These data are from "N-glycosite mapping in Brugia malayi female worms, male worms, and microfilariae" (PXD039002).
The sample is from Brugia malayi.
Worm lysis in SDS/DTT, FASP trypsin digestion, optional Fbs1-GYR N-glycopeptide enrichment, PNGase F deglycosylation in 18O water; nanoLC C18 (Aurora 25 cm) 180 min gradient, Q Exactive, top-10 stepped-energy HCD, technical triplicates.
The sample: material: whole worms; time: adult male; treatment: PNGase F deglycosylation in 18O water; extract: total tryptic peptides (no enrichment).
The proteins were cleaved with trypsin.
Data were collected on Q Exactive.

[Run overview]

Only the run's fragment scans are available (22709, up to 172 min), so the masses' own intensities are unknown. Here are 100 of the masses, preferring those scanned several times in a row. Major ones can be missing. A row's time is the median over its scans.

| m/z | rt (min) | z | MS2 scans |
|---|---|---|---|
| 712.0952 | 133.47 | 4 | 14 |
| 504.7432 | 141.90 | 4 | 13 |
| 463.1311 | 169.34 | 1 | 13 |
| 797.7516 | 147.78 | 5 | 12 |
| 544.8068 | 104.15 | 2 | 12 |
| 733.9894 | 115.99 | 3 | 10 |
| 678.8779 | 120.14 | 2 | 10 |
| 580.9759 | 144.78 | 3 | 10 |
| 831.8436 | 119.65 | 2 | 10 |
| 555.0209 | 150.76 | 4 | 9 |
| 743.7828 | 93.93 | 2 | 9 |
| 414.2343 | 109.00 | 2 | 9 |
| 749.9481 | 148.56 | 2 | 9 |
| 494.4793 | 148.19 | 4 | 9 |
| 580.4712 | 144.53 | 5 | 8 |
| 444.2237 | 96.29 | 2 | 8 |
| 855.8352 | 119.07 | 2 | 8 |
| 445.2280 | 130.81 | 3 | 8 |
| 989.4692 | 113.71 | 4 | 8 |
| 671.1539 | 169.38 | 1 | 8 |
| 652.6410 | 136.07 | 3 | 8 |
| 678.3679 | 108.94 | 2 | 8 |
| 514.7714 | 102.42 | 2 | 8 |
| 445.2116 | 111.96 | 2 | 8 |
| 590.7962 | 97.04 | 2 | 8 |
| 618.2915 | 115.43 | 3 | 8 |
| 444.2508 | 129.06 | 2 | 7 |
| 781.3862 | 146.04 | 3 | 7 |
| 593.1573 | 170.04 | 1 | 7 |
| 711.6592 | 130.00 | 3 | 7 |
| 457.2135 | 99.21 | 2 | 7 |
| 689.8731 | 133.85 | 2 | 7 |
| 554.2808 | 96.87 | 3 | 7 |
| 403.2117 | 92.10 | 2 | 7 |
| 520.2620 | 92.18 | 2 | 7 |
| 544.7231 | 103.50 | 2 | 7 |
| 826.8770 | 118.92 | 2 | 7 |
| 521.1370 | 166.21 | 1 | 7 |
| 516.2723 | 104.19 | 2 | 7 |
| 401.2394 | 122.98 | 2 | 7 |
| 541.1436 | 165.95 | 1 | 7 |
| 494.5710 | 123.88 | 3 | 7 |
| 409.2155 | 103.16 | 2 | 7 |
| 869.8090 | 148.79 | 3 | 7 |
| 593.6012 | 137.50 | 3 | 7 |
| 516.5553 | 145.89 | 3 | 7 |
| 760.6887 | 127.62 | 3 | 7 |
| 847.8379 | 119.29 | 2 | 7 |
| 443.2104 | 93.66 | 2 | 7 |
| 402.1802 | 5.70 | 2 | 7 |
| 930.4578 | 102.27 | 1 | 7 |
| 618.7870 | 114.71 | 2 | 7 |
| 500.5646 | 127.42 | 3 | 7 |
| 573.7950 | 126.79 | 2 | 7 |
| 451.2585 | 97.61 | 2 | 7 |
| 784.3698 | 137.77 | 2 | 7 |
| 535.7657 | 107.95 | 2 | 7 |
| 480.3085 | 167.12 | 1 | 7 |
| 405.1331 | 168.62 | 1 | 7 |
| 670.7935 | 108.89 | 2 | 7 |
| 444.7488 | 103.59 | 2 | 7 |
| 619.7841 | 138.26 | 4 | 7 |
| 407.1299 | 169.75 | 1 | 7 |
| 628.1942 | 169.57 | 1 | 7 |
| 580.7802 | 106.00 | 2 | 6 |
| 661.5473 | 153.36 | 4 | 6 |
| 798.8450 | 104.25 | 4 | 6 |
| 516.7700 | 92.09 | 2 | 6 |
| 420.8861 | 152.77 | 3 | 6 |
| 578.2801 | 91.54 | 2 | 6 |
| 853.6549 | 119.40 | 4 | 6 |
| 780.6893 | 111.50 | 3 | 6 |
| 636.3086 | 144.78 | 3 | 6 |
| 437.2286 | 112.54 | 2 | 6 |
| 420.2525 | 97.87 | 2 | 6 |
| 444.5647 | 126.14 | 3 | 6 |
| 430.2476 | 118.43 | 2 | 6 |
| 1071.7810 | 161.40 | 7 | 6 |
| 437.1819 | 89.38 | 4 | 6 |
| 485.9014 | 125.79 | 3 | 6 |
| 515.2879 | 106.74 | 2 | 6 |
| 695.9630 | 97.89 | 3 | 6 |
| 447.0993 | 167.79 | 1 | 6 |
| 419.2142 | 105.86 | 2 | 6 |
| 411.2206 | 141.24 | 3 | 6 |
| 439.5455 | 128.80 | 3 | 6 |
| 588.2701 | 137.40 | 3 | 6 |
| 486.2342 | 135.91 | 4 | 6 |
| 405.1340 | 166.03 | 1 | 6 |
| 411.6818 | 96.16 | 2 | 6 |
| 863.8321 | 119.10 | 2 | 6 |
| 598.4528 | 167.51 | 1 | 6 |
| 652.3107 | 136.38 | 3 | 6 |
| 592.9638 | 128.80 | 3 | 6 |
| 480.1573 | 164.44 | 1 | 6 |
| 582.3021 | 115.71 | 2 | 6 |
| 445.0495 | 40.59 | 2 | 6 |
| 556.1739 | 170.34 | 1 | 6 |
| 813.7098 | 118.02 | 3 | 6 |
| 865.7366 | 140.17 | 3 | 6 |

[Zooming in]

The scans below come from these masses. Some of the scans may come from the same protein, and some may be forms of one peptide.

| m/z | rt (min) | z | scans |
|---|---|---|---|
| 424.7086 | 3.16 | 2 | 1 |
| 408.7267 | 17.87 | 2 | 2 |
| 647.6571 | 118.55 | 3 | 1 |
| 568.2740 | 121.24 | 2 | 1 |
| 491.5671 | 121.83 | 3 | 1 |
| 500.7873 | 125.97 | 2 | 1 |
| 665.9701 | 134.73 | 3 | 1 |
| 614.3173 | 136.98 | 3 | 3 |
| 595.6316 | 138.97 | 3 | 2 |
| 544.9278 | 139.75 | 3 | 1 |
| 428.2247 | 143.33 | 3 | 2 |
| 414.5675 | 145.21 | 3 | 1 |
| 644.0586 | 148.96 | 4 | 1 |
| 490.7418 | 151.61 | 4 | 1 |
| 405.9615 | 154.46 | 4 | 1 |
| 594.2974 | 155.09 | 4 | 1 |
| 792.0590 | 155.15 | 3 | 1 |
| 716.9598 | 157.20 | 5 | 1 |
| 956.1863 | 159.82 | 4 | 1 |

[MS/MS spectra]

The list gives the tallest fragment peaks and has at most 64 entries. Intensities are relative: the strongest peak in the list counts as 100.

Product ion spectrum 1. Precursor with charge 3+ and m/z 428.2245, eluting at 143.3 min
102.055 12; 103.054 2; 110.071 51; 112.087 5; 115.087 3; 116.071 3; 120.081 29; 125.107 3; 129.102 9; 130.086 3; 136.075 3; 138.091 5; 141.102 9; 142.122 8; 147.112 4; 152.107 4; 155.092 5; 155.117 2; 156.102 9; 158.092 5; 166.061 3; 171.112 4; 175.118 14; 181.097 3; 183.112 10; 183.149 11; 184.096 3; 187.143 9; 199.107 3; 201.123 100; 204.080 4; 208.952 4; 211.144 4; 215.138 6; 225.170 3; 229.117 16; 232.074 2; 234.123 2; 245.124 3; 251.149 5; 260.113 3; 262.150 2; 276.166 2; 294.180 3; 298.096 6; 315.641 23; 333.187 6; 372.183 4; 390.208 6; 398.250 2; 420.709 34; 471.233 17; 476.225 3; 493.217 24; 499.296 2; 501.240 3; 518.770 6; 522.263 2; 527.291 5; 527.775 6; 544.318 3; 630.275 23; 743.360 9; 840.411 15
Interpretation: DLLTPLHC[+57.0215]ASR
Probability correct: 99%
Source protein: BMA-UNC-44, isoform h (Bma-unc-44, A0A0J9XLP7)
Fragment annotation: 110.071 = Imm-H | 112.087 = Imm-R-NH3 | 158.092 = y1-NH3+ | 171.112 = internal-TP-CO | 175.118 = y1+ | 181.097 = internal-TP-H2O | 183.149 = internal-PL-CO | 187.143 = internal-LT-CO | 199.107 = internal-TP | 201.123 = a2+ | 204.080 = internal-C[+57.0215]A-CO | 211.144 = internal-PL | 215.138 = internal-LT | 229.117 = b2+ | 232.074 = internal-C[+57.0215]A | 245.124 = y2-NH3+ | 251.149 = internal-LH | 262.150 = y2+ | 298.096 = internal-HC[+57.0215] | 315.641 = y5++ | 333.187 = y3+ | 372.183 = y6++ | 420.709 = y7++ | 471.233 = y8++ | 493.217 = y4+ | 518.770 = y9-H2O++ | 527.775 = y9++ | 630.275 = y5+ | 743.360 = y6+ | 840.411 = y7+

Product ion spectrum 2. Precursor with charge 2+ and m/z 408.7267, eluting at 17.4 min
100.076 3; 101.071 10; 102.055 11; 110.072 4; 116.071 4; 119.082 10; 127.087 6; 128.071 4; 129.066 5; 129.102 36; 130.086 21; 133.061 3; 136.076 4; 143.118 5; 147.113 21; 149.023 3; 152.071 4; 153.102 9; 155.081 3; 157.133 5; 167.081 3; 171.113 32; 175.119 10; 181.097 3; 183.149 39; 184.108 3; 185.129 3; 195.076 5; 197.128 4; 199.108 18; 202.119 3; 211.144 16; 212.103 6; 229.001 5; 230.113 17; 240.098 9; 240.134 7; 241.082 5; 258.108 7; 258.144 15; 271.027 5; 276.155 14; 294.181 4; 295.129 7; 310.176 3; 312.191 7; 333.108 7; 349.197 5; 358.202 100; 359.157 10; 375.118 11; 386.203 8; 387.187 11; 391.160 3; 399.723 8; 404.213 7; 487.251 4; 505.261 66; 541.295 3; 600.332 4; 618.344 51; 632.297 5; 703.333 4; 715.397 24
Interpretation: TPITQEK
Probability correct: 99%
Source protein: BMA-UNC-44, isoform h (Bma-unc-44, A0A0J9XLP7)
Fragment annotation: 101.071 = Imm-Q | 102.055 = Imm-E | 129.102 = y1-H2O+ | 130.086 = y1-NH3+ | 147.113 = y1+ | 171.113 = a2+ | 181.097 = b2-H2O+ | 183.149 = internal-PI-CO | 199.108 = b2+ | 202.119 = internal-TQ-CO | 211.144 = internal-PI | 212.103 = internal-TQ-H2O | 230.113 = internal-TQ | 240.098 = internal-QE-H2O | 258.108 = internal-QE | 258.144 = y2-H2O+ | 276.155 = y2+ | 294.181 = b3-H2O+ | 312.191 = b3+ | 349.197 = y6-H2O++ | 358.202 = y6++ | 359.157 = internal-TQE | 386.203 = y3-H2O+ | 387.187 = y3-NH3+ | 399.723 = p-H2O++ | 404.213 = y3+ | 487.251 = y4-H2O+ | 505.261 = y4+ | 541.295 = b5+ | 600.332 = y5-H2O+ | 618.344 = y5+ | 715.397 = y6+

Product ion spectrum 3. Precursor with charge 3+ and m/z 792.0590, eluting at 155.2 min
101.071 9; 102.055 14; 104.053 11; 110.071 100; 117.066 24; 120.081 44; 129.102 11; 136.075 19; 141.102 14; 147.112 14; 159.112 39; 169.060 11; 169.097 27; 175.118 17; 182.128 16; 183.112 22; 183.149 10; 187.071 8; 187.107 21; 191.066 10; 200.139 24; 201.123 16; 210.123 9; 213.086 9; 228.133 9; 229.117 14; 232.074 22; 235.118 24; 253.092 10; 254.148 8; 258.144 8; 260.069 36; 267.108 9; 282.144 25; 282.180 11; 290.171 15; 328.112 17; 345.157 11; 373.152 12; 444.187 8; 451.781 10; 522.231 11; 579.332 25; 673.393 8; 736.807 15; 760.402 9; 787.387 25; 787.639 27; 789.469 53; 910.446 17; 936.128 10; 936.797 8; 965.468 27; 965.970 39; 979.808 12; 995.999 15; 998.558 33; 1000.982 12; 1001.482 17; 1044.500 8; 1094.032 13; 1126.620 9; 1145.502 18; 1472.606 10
Interpretation: YTEALHETAEPDDLPLPHVAR
Probability correct: 90%
Source protein: BMA-UNC-44, isoform h (Bma-unc-44, A0A0J9XLP7)
Fragment annotation: 102.055 = Imm-E | 110.071 = Imm-H | 136.075 = Imm-Y | 175.118 = y1+ | 290.171 = y5++ | 328.112 = internal-PDD | 451.781 = y8++ | 579.332 = y5+ | 736.807 = b13++ | 789.469 = y7+ | 1145.502 = b10+ | 1472.606 = b13+

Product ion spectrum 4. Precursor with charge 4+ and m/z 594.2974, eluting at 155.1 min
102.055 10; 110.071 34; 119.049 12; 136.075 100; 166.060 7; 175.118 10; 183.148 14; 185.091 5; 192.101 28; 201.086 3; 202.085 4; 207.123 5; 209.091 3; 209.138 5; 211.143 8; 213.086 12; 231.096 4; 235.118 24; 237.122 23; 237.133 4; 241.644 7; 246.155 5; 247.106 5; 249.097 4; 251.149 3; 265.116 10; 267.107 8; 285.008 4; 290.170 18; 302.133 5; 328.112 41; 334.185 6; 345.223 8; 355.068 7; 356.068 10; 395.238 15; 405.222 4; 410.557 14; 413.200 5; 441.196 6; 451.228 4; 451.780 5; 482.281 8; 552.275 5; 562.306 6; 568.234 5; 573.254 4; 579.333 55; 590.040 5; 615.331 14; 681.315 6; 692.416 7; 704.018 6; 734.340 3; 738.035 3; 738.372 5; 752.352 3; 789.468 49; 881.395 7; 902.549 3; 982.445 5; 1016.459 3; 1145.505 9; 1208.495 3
The same neutral mass as scan 3, in a different charge state and at about the same time. Shared peaks include scan 3's b10+, y1+, y5+, y5++, y7+ and y8++.
Interpretation: YTEALHETAEPDDLPLPHVAR
Probability correct: 99%
Source protein: BMA-UNC-44, isoform h (Bma-unc-44, A0A0J9XLP7)
Fragment annotation: 102.055 = Imm-E | 110.071 = Imm-H | 136.075 = Imm-Y | 175.118 = y1+ | 183.148 = internal-LP-CO | 185.091 = internal-PD-CO | 201.086 = internal-EA | 207.123 = internal-PH-CO | 209.138 = internal-HV-CO | 211.143 = internal-LP | 213.086 = internal-PD | 231.096 = internal-TE | 235.118 = internal-PH | 237.122 = a2+ | 237.133 = internal-HV | 241.644 = y4++ | 246.155 = y2+ | 247.106 = b2-H2O+ | 249.097 = internal-HE-H2O | 251.149 = internal-LH | 265.116 = b2+ | 267.107 = internal-HE | 290.170 = y5++ | 302.133 = internal-TEA | 328.112 = internal-PDD | 334.185 = internal-PHV | 345.223 = y3+ | 395.238 = y7++ | 405.222 = internal-PHVA | 410.557 = y11+++ | 441.196 = internal-PDDL | 451.228 = internal-EALH | 451.780 = y8++ | 482.281 = y4+ | 562.306 = y5-NH3+ | 573.254 = b10++ | 579.333 = y5+ | 590.040 = p-NH3++++ | 615.331 = y11++ | 692.416 = y6+ | 704.018 = y19+++ | 789.468 = y7+ | 902.549 = y8+ | 1016.459 = b9+ | 1145.505 = b10+

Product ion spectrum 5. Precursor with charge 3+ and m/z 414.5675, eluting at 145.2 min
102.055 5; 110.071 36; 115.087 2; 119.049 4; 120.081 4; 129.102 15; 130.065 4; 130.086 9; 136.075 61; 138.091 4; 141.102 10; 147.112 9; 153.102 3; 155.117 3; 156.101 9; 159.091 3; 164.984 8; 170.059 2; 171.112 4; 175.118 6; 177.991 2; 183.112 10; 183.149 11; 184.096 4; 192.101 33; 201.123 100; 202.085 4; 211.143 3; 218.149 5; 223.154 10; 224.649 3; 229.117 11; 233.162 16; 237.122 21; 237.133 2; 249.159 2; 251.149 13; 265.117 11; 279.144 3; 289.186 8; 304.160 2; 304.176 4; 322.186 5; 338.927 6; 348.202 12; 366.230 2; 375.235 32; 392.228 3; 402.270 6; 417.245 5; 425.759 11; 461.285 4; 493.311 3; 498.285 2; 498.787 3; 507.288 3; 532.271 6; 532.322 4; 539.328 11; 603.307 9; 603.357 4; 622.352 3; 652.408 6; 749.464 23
Interpretation: DLYTPLHIAAK
Probability correct: 99%
Source protein: BMA-UNC-44, isoform h (Bma-unc-44, A0A0J9XLP7)
Fragment annotation: 110.071 = Imm-H | 129.102 = y1-H2O+ | 130.086 = y1-NH3+ | 136.075 = Imm-Y | 147.112 = y1+ | 183.149 = internal-PL-CO | 201.123 = a2+ | 211.143 = internal-PL | 218.149 = y2+ | 223.154 = internal-LH-CO | 229.117 = b2+ | 237.122 = internal-YT-CO | 251.149 = internal-LH | 265.117 = internal-YT | 289.186 = y3+ | 322.186 = internal-HIA | 348.202 = internal-PLH | 375.235 = y7++ | 402.270 = y4+ | 417.245 = y8-NH3++ | 425.759 = y8++ | 461.285 = internal-PLHI | 498.285 = y9-H2O++ | 507.288 = y9++ | 532.322 = internal-PLHIA | 539.328 = y5+ | 603.357 = internal-PLHIAA | 652.408 = y6+ | 749.464 = y7+

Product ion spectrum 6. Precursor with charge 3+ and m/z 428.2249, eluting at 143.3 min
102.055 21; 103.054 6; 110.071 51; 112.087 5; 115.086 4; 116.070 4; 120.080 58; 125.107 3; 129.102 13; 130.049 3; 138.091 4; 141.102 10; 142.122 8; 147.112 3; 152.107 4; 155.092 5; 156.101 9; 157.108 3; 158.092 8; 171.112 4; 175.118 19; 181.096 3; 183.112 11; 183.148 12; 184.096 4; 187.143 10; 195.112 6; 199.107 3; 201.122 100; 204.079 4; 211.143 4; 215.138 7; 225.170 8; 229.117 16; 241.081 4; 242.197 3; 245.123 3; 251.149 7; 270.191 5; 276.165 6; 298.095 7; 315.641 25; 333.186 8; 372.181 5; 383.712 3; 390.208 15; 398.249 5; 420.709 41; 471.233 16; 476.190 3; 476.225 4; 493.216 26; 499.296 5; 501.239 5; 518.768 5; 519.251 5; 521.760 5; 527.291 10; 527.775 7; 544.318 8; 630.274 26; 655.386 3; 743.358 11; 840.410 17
Same precursor as scan 1 and at about the same time. The peaks in common include scan 1's y5+, y5++, y6+, y6++, y7+, y7++, y8++ and y9++.
Interpretation: DLLTPLHC[+57.0215]ASR
Probability correct: 99%
Source protein: BMA-UNC-44, isoform h (Bma-unc-44, A0A0J9XLP7)
Fragment annotation: 110.071 = Imm-H | 112.087 = Imm-R-NH3 | 157.108 = y1-H2O+ | 158.092 = y1-NH3+ | 171.112 = internal-TP-CO | 175.118 = y1+ | 181.096 = internal-TP-H2O | 183.148 = internal-PL-CO | 187.143 = internal-LT-CO | 199.107 = internal-TP | 201.122 = a2+ | 211.143 = internal-PL | 215.138 = internal-LT | 229.117 = b2+ | 245.123 = y2-NH3+ | 251.149 = internal-LH | 298.095 = internal-HC[+57.0215] | 315.641 = y5++ | 333.186 = y3+ | 372.181 = y6++ | 420.709 = y7++ | 471.233 = y8++ | 476.190 = y4-NH3+ | 493.216 = y4+ | 518.768 = y9-H2O++ | 527.775 = y9++ | 630.274 = y5+ | 743.358 = y6+ | 840.410 = y7+
Further peaks fit a co-eluting peptide: RIQEKEEEFENTR/4 at m/z 427.71, with 270.191 = b2+ | 276.165 = y2+ | 390.208 = y3+ | 398.249 = b3+ | 519.251 = y4+ | 527.291 = b4+ | 655.386 = b5+

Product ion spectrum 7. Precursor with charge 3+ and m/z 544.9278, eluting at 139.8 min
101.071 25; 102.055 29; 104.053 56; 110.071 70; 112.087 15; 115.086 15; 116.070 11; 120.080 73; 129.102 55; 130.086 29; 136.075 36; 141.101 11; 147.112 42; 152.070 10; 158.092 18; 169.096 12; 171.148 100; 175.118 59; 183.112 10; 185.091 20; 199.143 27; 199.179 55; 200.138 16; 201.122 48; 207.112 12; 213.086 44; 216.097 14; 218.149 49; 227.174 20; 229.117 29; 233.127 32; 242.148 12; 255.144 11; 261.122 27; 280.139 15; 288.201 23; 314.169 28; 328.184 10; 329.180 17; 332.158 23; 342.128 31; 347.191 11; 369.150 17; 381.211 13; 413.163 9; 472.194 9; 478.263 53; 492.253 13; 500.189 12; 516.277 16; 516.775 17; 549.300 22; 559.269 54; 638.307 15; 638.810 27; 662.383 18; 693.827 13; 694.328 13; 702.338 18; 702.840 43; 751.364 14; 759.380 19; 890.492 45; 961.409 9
Interpretation: MGSSHVSQFLPDEAK
Probability correct: 99%
Source protein: BMA-UNC-44, isoform h (Bma-unc-44, A0A0J9XLP7)
Fragment annotation: 101.071 = Imm-Q | 102.055 = Imm-E | 104.053 = Imm-M | 110.071 = Imm-H | 120.080 = Imm-F | 129.102 = y1-H2O+ | 130.086 = y1-NH3+ | 147.112 = y1+ | 200.138 = y2-H2O+ | 201.122 = y2-NH3+ | 218.149 = y2+ | 280.139 = y5++ | 329.180 = y3-H2O+ | 342.128 = internal-PDE | 347.191 = y3+ | 369.150 = internal-GSSH | 413.163 = internal-PDEA | 472.194 = a5+ | 500.189 = b5+ | 559.269 = y5+ | 751.364 = y14++ | 961.409 = b9+
Further peaks fit a co-eluting peptide: VVDLLAPYAK/2 at m/z 544.82, with 199.143 = b2+ | 314.169 = b3+ | 381.211 = y3+ | 478.263 = y4+ | 549.300 = y5+ | 662.383 = y6+ | 890.492 = y8+

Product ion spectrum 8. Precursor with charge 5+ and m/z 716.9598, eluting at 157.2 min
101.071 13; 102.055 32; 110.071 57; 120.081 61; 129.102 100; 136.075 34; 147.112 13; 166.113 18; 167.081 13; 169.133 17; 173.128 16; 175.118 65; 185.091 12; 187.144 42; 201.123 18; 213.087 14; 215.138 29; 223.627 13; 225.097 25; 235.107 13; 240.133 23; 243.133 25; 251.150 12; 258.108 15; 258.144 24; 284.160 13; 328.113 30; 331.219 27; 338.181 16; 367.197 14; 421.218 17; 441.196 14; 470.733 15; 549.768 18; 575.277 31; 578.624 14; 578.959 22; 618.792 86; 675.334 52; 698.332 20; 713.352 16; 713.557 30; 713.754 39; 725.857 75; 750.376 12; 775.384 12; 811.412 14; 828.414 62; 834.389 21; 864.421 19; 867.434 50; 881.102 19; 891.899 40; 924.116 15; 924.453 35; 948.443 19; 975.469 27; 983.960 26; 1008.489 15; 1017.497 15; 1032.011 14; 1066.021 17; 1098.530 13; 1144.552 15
Interpretation: IEKPDDLEGTPVSHISEPSVTISSTSLEADDRR
Probability correct: 99%
Source protein: BMA-UNC-44, isoform h (Bma-unc-44, A0A0J9XLP7)
Fragment annotation: 102.055 = Imm-E | 110.071 = Imm-H | 166.113 = y2++ | 167.081 = internal-PS-H2O | 173.128 = internal-IS-CO | 175.118 = y1+ | 185.091 = internal-PS | 201.123 = internal-IS | 213.087 = internal-PD | 215.138 = a2+ | 223.627 = y3++ | 225.097 = internal-SH | 240.133 = internal-EK-H2O | 243.133 = b2+ | 251.150 = internal-HI | 258.144 = internal-EK | 284.160 = internal-PVS | 328.113 = internal-PDD | 331.219 = y2+ | 338.181 = internal-SHI | 421.218 = internal-PVSH | 441.196 = internal-PDDL | 470.733 = b8++ | 549.768 = b10++ | 575.277 = y10++ | 578.624 = y16+++ | 578.959 = y16+++ isotope | 618.792 = y11++ | 675.334 = y12++ | 698.332 = b6+ | 713.352 = p-H2O^5 | 713.557 = p-NH3^5 | 713.754 = p-NH3^5 isotope | 725.857 = y13++ | 775.384 = y14++ | 811.412 = b7+ | 828.414 = y23+++ | 867.434 = y16++ | 881.102 = y25+++ | 924.116 = y26+++ | 924.453 = b17++ | 975.469 = y18++ | 1032.011 = y19++ | 1066.021 = b20++ | 1098.530 = b10+

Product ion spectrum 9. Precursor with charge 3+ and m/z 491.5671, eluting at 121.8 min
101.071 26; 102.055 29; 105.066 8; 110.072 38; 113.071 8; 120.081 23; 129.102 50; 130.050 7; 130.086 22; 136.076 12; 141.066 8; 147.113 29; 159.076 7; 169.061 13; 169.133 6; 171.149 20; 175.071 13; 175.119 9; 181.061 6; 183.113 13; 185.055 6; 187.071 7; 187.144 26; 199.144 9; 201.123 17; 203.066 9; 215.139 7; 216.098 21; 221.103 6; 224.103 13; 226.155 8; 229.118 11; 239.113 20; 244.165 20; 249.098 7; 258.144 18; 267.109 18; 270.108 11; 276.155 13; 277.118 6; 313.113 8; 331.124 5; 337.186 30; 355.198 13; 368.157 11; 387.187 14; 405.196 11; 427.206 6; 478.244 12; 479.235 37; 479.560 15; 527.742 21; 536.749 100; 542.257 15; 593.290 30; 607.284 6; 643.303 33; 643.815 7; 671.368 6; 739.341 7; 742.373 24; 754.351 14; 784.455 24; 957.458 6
Interpretation: EGTLDSQVTHEEK
Probability correct: 99%
Source protein: BMA-UNC-44, isoform h (Bma-unc-44, A0A0J9XLP7)
Fragment annotation: 101.071 = Imm-Q | 102.055 = a1+ | 110.072 = Imm-H | 129.102 = y1-H2O+ | 130.086 = y1-NH3+ | 147.113 = y1+ | 159.076 = a2+ | 169.061 = b2-H2O+ | 175.071 = internal-DS-CO | 183.113 = internal-VT-H2O | 185.055 = internal-DS-H2O | 187.071 = b2+ | 187.144 = internal-TL-CO | 201.123 = internal-VT | 203.066 = internal-DS | 215.139 = internal-TL | 216.098 = internal-SQ | 221.103 = internal-TH-H2O | 229.118 = internal-LD | 239.113 = internal-TH | 249.098 = internal-HE-H2O | 258.144 = y2-H2O+ | 267.109 = internal-HE | 270.108 = b3-H2O+ | 276.155 = y2+ | 313.113 = internal-DSQ-H2O | 331.124 = internal-DSQ | 368.157 = internal-THE | 387.187 = y3-H2O+ | 405.196 = y3+ | 427.206 = y7-NH3++ | 479.235 = y8++ | 527.742 = y9-H2O++ | 536.749 = y9++ | 542.257 = y4+ | 593.290 = y10++ | 643.303 = y5+ | 643.815 = y11++ | 742.373 = y6+ | 957.458 = y8+

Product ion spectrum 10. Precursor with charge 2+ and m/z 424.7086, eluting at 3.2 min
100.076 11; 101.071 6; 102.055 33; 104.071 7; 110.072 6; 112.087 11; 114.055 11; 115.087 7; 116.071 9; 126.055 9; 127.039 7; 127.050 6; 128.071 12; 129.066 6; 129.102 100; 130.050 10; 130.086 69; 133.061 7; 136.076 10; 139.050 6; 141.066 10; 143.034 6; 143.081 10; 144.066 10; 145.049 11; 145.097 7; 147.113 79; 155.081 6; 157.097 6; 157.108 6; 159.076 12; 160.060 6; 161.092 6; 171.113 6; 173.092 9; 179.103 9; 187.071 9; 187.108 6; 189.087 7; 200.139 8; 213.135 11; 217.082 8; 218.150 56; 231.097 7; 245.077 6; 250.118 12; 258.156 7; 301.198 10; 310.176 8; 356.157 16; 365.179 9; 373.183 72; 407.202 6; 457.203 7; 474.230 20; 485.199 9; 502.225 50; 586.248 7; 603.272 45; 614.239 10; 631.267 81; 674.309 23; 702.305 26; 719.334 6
Interpretation: RTDEEAK
Probability correct: 95%
Source protein: a variant or close relative of BMA-UNC-44, isoform h (Bma-unc-44, A0A0J9XLP7)
Fragment annotation: 102.055 = Imm-E | 112.087 = Imm-R-NH3 | 129.102 = y1-H2O+ | 130.086 = y1-NH3+ | 147.113 = y1+ | 189.087 = internal-TD-CO | 200.139 = y2-H2O+ | 217.082 = internal-TD | 218.150 = y2+ | 245.077 = internal-DE | 258.156 = b2+ | 356.157 = b3-NH3+ | 373.183 = b3+ | 474.230 = a4+ | 485.199 = b4-NH3+ | 502.225 = b4+ | 603.272 = a5+ | 614.239 = b5-NH3+ | 631.267 = b5+ | 674.309 = a6+ | 702.305 = b6+

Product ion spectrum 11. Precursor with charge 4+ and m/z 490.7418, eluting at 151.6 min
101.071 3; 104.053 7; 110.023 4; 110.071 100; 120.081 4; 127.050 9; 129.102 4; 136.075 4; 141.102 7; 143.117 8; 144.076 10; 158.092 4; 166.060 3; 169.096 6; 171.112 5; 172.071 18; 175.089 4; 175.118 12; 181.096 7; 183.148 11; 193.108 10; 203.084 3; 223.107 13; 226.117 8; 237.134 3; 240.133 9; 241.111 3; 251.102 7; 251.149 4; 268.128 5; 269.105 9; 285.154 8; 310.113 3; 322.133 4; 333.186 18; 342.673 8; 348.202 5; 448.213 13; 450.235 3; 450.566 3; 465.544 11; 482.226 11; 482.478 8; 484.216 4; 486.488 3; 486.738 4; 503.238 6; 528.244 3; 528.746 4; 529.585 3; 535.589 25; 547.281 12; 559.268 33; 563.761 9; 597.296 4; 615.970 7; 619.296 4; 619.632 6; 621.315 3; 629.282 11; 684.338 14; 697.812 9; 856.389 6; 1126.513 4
Interpretation: NGLAPLHMAAQGDHVDSAR
Probability correct: 99%
Source protein: BMA-UNC-44, isoform h (Bma-unc-44, A0A0J9XLP7)
Fragment annotation: 101.071 = Imm-Q | 104.053 = Imm-M | 110.071 = Imm-H | 141.102 = internal-AP-CO | 143.117 = internal-GL-CO | 144.076 = a2+ | 158.092 = y1-NH3+ | 169.096 = internal-AP | 171.112 = internal-GL | 172.071 = b2+ | 175.089 = internal-MA-CO | 175.118 = y1+ | 203.084 = internal-MA | 237.134 = internal-HV | 241.111 = internal-HM-CO | 251.149 = internal-LH | 268.128 = b3-NH3+ | 269.105 = internal-HM | 285.154 = b3+ | 310.113 = internal-GDH | 333.186 = y3+ | 342.673 = y6++ | 348.202 = internal-PLH | 448.213 = y4+ | 465.544 = y13+++ | 484.216 = y9-NH3++ | 486.488 = p-NH3++++ | 486.738 = p-NH3++++ isotope | 503.238 = y14+++ | 528.244 = y10++ | 528.746 = y10++ isotope | 535.589 = y15+++ | 547.281 = y5+ | 559.268 = y16+++ | 563.761 = y11++ | 615.970 = y18+++ | 621.315 = internal-PLHMAA | 629.282 = y12++ | 684.338 = y6+ | 697.812 = y13++ | 856.389 = y8+ | 1126.513 = y11+

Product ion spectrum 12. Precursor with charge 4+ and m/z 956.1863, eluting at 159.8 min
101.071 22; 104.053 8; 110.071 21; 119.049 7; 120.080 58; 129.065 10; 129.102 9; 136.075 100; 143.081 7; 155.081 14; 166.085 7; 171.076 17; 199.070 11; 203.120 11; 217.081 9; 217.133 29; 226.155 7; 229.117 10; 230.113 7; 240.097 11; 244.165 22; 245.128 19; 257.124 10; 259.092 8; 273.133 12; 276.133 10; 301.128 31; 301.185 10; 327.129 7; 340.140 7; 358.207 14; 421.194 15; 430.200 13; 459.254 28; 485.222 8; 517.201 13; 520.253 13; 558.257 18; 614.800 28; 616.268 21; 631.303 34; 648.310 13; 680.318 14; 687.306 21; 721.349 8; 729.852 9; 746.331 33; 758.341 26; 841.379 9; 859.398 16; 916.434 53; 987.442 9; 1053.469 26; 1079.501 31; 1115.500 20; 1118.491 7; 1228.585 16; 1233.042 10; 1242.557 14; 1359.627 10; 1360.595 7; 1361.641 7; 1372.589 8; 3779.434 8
Interpretation: HYSEVAATQQLMVEEPFFQQSEYYGIDGDTGGPK
Probability correct: 99%
Source protein: BMA-UNC-44, isoform h (Bma-unc-44, A0A0J9XLP7)
Fragment annotation: 101.071 = Imm-Q | 104.053 = Imm-M | 110.071 = Imm-H | 120.080 = Imm-F | 129.102 = y1-H2O+ | 136.075 = Imm-Y | 143.081 = internal-AA | 155.081 = internal-GP | 199.070 = internal-SE-H2O | 217.081 = internal-SE | 217.133 = internal-PF-CO | 226.155 = y2-H2O+ | 229.117 = internal-EV | 230.113 = internal-TQ | 244.165 = y2+ | 245.128 = internal-PF | 257.124 = internal-QQ | 259.092 = internal-EE | 273.133 = a2+ | 276.133 = internal-FQ | 301.128 = b2+ | 301.185 = y3+ | 327.129 = internal-YY | 358.207 = y4+ | 421.194 = b8-H2O++ | 430.200 = b8++ | 459.254 = y5+ | 485.222 = b9-H2O++ | 517.201 = b4+ | 520.253 = internal-PFFQ | 558.257 = b10++ | 614.800 = b11++ | 616.268 = b5+ | 631.303 = y7+ | 648.310 = internal-PFFQQ | 680.318 = b12++ | 687.306 = b6+ | 729.852 = b13++ | 746.331 = y8+ | 758.341 = b7+ | 841.379 = b8-H2O+ | 859.398 = b8+ | 916.434 = y10+ | 987.442 = b9+ | 1053.469 = y19++ | 1079.501 = y11+ | 1115.500 = b10+ | 1228.585 = b11+ | 1242.557 = y12+ | 1359.627 = b12+

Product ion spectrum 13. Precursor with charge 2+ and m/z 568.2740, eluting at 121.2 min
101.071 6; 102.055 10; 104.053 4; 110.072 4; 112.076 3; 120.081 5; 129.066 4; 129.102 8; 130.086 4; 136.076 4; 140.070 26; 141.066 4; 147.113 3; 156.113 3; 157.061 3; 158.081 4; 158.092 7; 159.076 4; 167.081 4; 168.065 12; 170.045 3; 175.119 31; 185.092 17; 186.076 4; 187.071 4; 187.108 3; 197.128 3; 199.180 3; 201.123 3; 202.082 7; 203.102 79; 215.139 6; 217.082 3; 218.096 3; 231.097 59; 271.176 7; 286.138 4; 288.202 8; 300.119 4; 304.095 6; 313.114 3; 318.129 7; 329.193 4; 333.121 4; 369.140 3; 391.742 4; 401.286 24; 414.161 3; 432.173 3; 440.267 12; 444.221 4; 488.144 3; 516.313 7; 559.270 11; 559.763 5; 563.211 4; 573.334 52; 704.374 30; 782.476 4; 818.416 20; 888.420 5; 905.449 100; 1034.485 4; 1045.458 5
Interpretation: TESNMGDLIR
Probability correct: 99%
Source protein: a variant or close relative of BMA-UNC-44, isoform h (Bma-unc-44, A0A0J9XLP7)
Fragment annotation: 102.055 = Imm-E | 104.053 = Imm-M | 158.092 = y1-NH3+ | 175.119 = y1+ | 202.082 = internal-SN | 203.102 = a2+ | 217.082 = internal-ES | 231.097 = b2+ | 271.176 = y2-NH3+ | 286.138 = internal-GDL | 288.202 = y2+ | 300.119 = b3-H2O+ | 304.095 = internal-MGD | 318.129 = b3+ | 333.121 = internal-SNM | 401.286 = y3+ | 414.161 = b4-H2O+ | 432.173 = b4+ | 444.221 = y8-H2O++ | 516.313 = y4+ | 559.270 = p-H2O++ | 559.763 = p-NH3++ | 563.211 = b5+ | 573.334 = y5+ | 704.374 = y6+ | 818.416 = y7+ | 888.420 = y8-NH3+ | 905.449 = y8+ | 1034.485 = y9+

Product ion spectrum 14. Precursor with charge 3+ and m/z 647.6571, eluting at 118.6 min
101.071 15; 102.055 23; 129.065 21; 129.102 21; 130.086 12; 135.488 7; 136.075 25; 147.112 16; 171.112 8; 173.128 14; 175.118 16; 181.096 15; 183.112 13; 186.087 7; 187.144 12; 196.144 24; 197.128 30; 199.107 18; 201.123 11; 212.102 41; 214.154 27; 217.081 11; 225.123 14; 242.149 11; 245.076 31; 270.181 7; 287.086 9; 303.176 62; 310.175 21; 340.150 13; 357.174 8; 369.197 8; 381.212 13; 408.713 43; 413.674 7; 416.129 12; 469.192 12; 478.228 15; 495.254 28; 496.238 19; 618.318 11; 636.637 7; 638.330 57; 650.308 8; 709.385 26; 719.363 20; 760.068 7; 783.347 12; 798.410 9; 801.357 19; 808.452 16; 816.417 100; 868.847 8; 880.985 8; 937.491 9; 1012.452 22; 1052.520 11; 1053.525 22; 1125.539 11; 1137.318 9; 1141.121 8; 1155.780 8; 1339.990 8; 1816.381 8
Interpretation: EPSLSSAEPNIPTVTDQR
Probability correct: 90%
Source protein: BMA-UNC-44, isoform h (Bma-unc-44, A0A0J9XLP7)
Fragment annotation: 101.071 = Imm-Q | 102.055 = a1+ | 175.118 = y1+ | 199.107 = a2+ | 303.176 = y2+ | 408.713 = y7++ | 496.238 = b5-H2O+ | 618.318 = y5+ | 719.363 = y6+ | 783.347 = b8-H2O+ | 798.410 = y7-H2O+ | 801.357 = b8+ | 816.417 = y7+ | 1012.452 = b10+ | 1125.539 = b11+

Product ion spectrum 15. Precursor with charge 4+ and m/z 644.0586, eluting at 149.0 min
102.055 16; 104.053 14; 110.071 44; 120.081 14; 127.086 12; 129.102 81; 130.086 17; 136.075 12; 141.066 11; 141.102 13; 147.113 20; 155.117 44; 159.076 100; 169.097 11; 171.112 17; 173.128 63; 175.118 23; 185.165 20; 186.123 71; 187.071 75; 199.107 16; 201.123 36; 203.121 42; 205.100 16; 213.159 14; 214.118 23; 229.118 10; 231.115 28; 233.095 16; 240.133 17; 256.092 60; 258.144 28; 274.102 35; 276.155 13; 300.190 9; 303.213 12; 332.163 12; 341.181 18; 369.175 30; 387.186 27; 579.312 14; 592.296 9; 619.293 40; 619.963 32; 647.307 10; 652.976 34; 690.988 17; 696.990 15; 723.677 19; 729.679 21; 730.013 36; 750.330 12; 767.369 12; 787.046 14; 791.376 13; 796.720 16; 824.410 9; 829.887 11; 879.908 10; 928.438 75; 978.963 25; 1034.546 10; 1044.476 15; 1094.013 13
Interpretation: DASIVMTPTGEEKVDHIDVMEEK
Probability correct: 99%
Source protein: a variant or close relative of BMA-UNC-44, isoform h (Bma-unc-44, A0A0J9XLP7)
Fragment annotation: 102.055 = Imm-E | 104.053 = Imm-M | 110.071 = Imm-H | 129.102 = y1-H2O+ | 130.086 = y1-NH3+ | 147.113 = y1+ | 159.076 = a2+ | 171.112 = internal-TP-CO | 173.128 = internal-SI-CO | 185.165 = internal-IV-CO | 187.071 = b2+ | 199.107 = internal-TP | 201.123 = internal-SI | 203.121 = internal-VM-CO | 205.100 = internal-MT-CO | 213.159 = internal-IV | 229.118 = internal-ID | 231.115 = internal-VM | 233.095 = internal-MT | 256.092 = b3-H2O+ | 258.144 = y2-H2O+ | 274.102 = b3+ | 276.155 = y2+ | 300.190 = internal-SIV | 332.163 = internal-VMT | 369.175 = b4-H2O+ | 387.186 = b4+ | 619.293 = y16+++ | 652.976 = y17+++ | 723.677 = b20+++ | 729.679 = y19+++ | 730.013 = y19+++ isotope | 750.330 = y6+ | 767.369 = y20+++ | 879.908 = y15++ | 928.438 = y16++ | 978.963 = y17++ | 1044.476 = y18++ | 1094.013 = y19++

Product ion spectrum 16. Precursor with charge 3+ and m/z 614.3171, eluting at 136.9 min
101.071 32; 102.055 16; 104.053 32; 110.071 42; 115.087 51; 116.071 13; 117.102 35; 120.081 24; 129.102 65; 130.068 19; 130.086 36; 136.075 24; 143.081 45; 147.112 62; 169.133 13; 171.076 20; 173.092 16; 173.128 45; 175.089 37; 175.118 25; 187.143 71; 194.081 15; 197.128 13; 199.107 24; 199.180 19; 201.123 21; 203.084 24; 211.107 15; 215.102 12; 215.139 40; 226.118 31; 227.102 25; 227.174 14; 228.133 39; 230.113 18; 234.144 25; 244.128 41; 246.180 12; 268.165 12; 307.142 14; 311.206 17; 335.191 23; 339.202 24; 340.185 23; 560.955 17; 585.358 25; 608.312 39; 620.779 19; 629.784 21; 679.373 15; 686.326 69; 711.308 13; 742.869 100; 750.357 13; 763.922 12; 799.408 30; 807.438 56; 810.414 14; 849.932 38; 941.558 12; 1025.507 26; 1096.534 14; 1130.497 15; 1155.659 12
Interpretation: AATLLLQNEHNSDVTSK
Probability correct: 99%
Source protein: BMA-UNC-44, isoform h (Bma-unc-44, A0A0J9XLP7)
Fragment annotation: 101.071 = Imm-Q | 102.055 = Imm-E | 110.071 = Imm-H | 115.087 = a2+ | 129.102 = y1-H2O+ | 130.086 = y1-NH3+ | 143.081 = b2+ | 147.112 = y1+ | 173.092 = internal-AT | 173.128 = internal-VT-CO | 187.143 = internal-TL-CO | 197.128 = internal-TL-H2O | 199.180 = internal-LL-CO | 201.123 = internal-VT | 215.102 = internal-DV | 215.139 = internal-TL | 226.118 = b3-H2O+ | 227.174 = internal-LL | 234.144 = y2+ | 244.128 = b3+ | 335.191 = y3+ | 339.202 = b4-H2O+ | 608.312 = p-H2O+++ | 620.779 = y11-H2O++ | 629.784 = y11++ | 686.326 = y12++ | 742.869 = y13++ | 750.357 = y7+ | 799.408 = y14++ | 849.932 = y15++ | 1130.497 = y10+
Further peaks fit a co-eluting peptide: MAGSAMYELVR/2 at m/z 614.30, with 175.118 = y1+ | 203.084 = b2+ | 679.373 = y5+ | 810.414 = y6+ | 1025.507 = y9+ | 1096.534 = y10+

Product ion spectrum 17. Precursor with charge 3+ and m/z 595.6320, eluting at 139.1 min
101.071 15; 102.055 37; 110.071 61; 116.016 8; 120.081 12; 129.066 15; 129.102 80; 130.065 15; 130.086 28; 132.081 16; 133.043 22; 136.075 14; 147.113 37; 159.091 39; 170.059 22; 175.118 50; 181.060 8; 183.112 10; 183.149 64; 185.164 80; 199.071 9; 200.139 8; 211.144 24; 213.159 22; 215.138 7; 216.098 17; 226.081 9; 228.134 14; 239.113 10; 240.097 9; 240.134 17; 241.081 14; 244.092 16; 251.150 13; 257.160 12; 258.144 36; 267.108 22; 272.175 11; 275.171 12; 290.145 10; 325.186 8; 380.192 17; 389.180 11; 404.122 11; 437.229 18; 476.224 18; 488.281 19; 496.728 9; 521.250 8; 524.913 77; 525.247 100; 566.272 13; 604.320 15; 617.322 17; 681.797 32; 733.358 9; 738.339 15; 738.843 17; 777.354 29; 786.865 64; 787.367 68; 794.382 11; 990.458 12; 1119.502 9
Interpretation: IVPLNEEEQEKWDR
Probability correct: 99%
Source protein: BMA-UNC-44, isoform h (Bma-unc-44, A0A0J9XLP7)
Fragment annotation: 101.071 = Imm-Q | 102.055 = Imm-E | 159.091 = Imm-W | 175.118 = y1+ | 185.164 = a2+ | 213.159 = b2+ | 290.145 = y2+ | 325.186 = internal-PLN | 476.224 = y3+ | 524.913 = y12+++ | 525.247 = y12+++ isotope | 604.320 = y4+ | 681.797 = y10++ | 733.358 = y5+ | 738.339 = y11++ | 738.843 = y11++ isotope | 786.865 = y12++ | 787.367 = y12++ isotope | 990.458 = y7+ | 1119.502 = y8+
Further peaks fit a co-eluting peptide: WLHEIDTNC[+57.0215]ENVQK/3 at m/z 595.95, with 147.113 = y1+ | 275.171 = y2+ | 437.229 = b3+ | 488.281 = y4+ | 566.272 = b4+ | 617.322 = y5+ | 777.354 = y6+ | 794.382 = b6+

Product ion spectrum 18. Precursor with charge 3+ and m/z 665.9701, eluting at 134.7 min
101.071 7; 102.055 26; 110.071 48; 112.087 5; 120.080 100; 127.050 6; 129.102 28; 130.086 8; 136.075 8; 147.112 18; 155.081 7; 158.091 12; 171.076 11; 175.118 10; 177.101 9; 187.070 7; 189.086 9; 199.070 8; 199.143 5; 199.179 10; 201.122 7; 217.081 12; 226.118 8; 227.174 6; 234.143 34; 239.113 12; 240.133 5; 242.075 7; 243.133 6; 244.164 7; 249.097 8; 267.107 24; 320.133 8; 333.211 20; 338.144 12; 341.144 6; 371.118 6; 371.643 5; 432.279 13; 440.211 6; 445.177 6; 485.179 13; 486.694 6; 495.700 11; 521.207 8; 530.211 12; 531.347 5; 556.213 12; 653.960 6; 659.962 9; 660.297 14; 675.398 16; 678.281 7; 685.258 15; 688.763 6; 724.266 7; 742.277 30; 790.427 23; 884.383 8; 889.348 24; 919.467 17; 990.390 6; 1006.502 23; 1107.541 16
Interpretation: HEAM[+15.9949]AEGFTSEDGSVVVSK
Probability correct: 99%
Source protein: BMA-UNC-44, isoform h (Bma-unc-44, A0A0J9XLP7)
Fragment annotation: 102.055 = Imm-E | 110.071 = Imm-H | 120.080 = Imm-F | 129.102 = y1-H2O+ | 130.086 = y1-NH3+ | 147.112 = y1+ | 171.076 = internal-TS-H2O | 187.070 = internal-EG | 189.086 = internal-TS | 199.070 = internal-SE-H2O | 199.143 = internal-VV | 217.081 = internal-SE | 234.143 = y2+ | 239.113 = a2+ | 249.097 = b2-H2O+ | 267.107 = b2+ | 320.133 = b3-H2O+ | 333.211 = y3+ | 338.144 = b3+ | 371.643 = b7++ | 432.279 = y4+ | 445.177 = b8++ | 485.179 = b4+ | 486.694 = b9-H2O++ | 495.700 = b9++ | 530.211 = b10-H2O++ | 531.347 = y5+ | 556.213 = b5+ | 659.962 = p-H2O+++ | 660.297 = p-NH3+++ | 675.398 = y7+ | 678.281 = b7-CH4SO+ | 685.258 = b6+ | 724.266 = b7-H2O+ | 742.277 = b7+ | 790.427 = y8+ | 889.348 = b8+ | 919.467 = y9+ | 990.390 = b9+ | 1006.502 = y10+ | 1107.541 = y11+

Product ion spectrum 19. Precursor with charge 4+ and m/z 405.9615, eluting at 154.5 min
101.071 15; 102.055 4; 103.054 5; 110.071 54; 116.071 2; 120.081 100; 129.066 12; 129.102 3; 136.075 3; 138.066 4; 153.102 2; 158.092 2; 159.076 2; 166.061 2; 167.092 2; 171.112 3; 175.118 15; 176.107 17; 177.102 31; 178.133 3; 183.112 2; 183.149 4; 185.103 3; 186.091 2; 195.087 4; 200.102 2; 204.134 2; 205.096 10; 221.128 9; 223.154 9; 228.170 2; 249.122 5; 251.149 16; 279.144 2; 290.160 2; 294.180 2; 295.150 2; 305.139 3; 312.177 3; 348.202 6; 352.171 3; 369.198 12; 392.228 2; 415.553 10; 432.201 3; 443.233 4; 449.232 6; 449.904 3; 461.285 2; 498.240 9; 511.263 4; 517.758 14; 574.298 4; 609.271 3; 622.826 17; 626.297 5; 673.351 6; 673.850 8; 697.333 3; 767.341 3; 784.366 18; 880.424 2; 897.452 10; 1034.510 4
Interpretation: AGFTPLHLSAQEGHR
Probability correct: 99%
Source protein: BMA-UNC-44, isoform h (Bma-unc-44, A0A0J9XLP7)
Fragment annotation: 101.071 = a2+ | 102.055 = Imm-E | 110.071 = Imm-H | 120.081 = Imm-F | 129.066 = b2+ | 158.092 = y1-NH3+ | 159.076 = internal-SA | 167.092 = internal-GH-CO | 175.118 = y1+ | 177.102 = internal-GF-CO | 185.103 = y3++ | 195.087 = internal-GH | 200.102 = internal-AQ | 205.096 = internal-GF | 221.128 = internal-FT-CO | 223.154 = internal-LH-CO | 249.122 = internal-FT | 251.149 = internal-LH | 295.150 = y2-NH3+ | 305.139 = y5-NH3++ | 312.177 = y2+ | 348.202 = internal-PLH | 352.171 = y3-NH3+ | 369.198 = y3+ | 415.553 = y11+++ | 449.232 = y8++ | 461.285 = internal-PLHL | 498.240 = y4+ | 517.758 = y9++ | 574.298 = y10++ | 609.271 = y5-NH3+ | 622.826 = y11++ | 626.297 = y5+ | 673.351 = y12++ | 673.850 = y12++ isotope | 697.333 = y6+ | 767.341 = y7-NH3+ | 784.366 = y7+ | 880.424 = y8-NH3+ | 897.452 = y8+ | 1034.510 = y9+

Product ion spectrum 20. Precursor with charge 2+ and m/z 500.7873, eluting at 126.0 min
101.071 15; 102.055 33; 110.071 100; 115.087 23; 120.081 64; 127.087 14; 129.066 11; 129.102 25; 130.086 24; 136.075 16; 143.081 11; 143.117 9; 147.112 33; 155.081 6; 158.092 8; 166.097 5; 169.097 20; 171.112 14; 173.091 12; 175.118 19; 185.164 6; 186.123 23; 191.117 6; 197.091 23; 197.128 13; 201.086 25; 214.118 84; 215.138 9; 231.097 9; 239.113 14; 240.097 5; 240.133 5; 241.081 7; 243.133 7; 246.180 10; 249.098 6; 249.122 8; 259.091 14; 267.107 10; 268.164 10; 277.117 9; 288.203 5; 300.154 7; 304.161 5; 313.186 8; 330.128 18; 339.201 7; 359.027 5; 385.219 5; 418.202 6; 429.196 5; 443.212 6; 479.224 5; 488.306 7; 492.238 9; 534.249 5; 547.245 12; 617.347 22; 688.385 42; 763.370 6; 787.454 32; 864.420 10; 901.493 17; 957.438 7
Interpretation: VNVAEELVK
Probability correct: 99%
Source protein: BMA-UNC-44, isoform h (Bma-unc-44, A0A0J9XLP7)
Fragment annotation: 102.055 = Imm-E | 129.102 = y1-H2O+ | 130.086 = y1-NH3+ | 147.112 = y1+ | 186.123 = a2+ | 197.091 = b2-NH3+ | 214.118 = b2+ | 246.180 = y2+ | 300.154 = internal-VAE | 313.186 = b3+ | 330.128 = internal-AEE | 429.196 = internal-VAEE | 443.212 = internal-AEEL | 488.306 = y4+ | 617.347 = y5+ | 688.385 = y6+ | 787.454 = y7+ | 901.493 = y8+

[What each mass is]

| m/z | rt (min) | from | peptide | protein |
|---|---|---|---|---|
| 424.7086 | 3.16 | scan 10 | RTDEEAK | a variant or close relative of Bma-unc-44 |
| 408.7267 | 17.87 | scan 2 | TPITQEK | Bma-unc-44 |
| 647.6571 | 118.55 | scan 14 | EPSLSSAEPNIPTVTDQR | Bma-unc-44 |
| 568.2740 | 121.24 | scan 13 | TESNMGDLIR | a variant or close relative of Bma-unc-44 |
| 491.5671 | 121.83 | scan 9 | EGTLDSQVTHEEK | Bma-unc-44 |
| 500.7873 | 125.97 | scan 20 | VNVAEELVK | Bma-unc-44 |
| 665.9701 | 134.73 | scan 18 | HEAM[+15.9949]AEGFTSEDGSVVVSK | Bma-unc-44 |
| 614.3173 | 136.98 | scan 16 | AATLLLQNEHNSDVTSK | Bma-unc-44 |
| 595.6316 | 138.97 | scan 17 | IVPLNEEEQEKWDR | Bma-unc-44 |
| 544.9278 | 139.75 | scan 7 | MGSSHVSQFLPDEAK | Bma-unc-44 |
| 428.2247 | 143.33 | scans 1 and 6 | DLLTPLHC[+57.0215]ASR | Bma-unc-44 |
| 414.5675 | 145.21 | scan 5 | DLYTPLHIAAK | Bma-unc-44 |
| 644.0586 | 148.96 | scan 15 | DASIVMTPTGEEKVDHIDVMEEK | a variant or close relative of Bma-unc-44 |
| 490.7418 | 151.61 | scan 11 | NGLAPLHMAAQGDHVDSAR | Bma-unc-44 |
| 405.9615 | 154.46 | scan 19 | AGFTPLHLSAQEGHR | Bma-unc-44 |
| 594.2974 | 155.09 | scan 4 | YTEALHETAEPDDLPLPHVAR | Bma-unc-44 |
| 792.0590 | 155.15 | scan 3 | YTEALHETAEPDDLPLPHVAR | Bma-unc-44 |
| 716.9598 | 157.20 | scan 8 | IEKPDDLEGTPVSHISEPSVTISSTSLEADDRR | Bma-unc-44 |
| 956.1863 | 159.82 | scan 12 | HYSEVAATQQLMVEEPFFQQSEYYGIDGDTGGPK | Bma-unc-44 |

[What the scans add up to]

- Scans 1, 2, 3, 4, 5, 6, 7, 8, 9, 10, 11, 12, 13, 14, 15, 16, 17, 18, 19 and 20: 18 peptides of BMA-UNC-44, isoform h (Bma-unc-44, A0A0J9XLP7) or of its close relatives.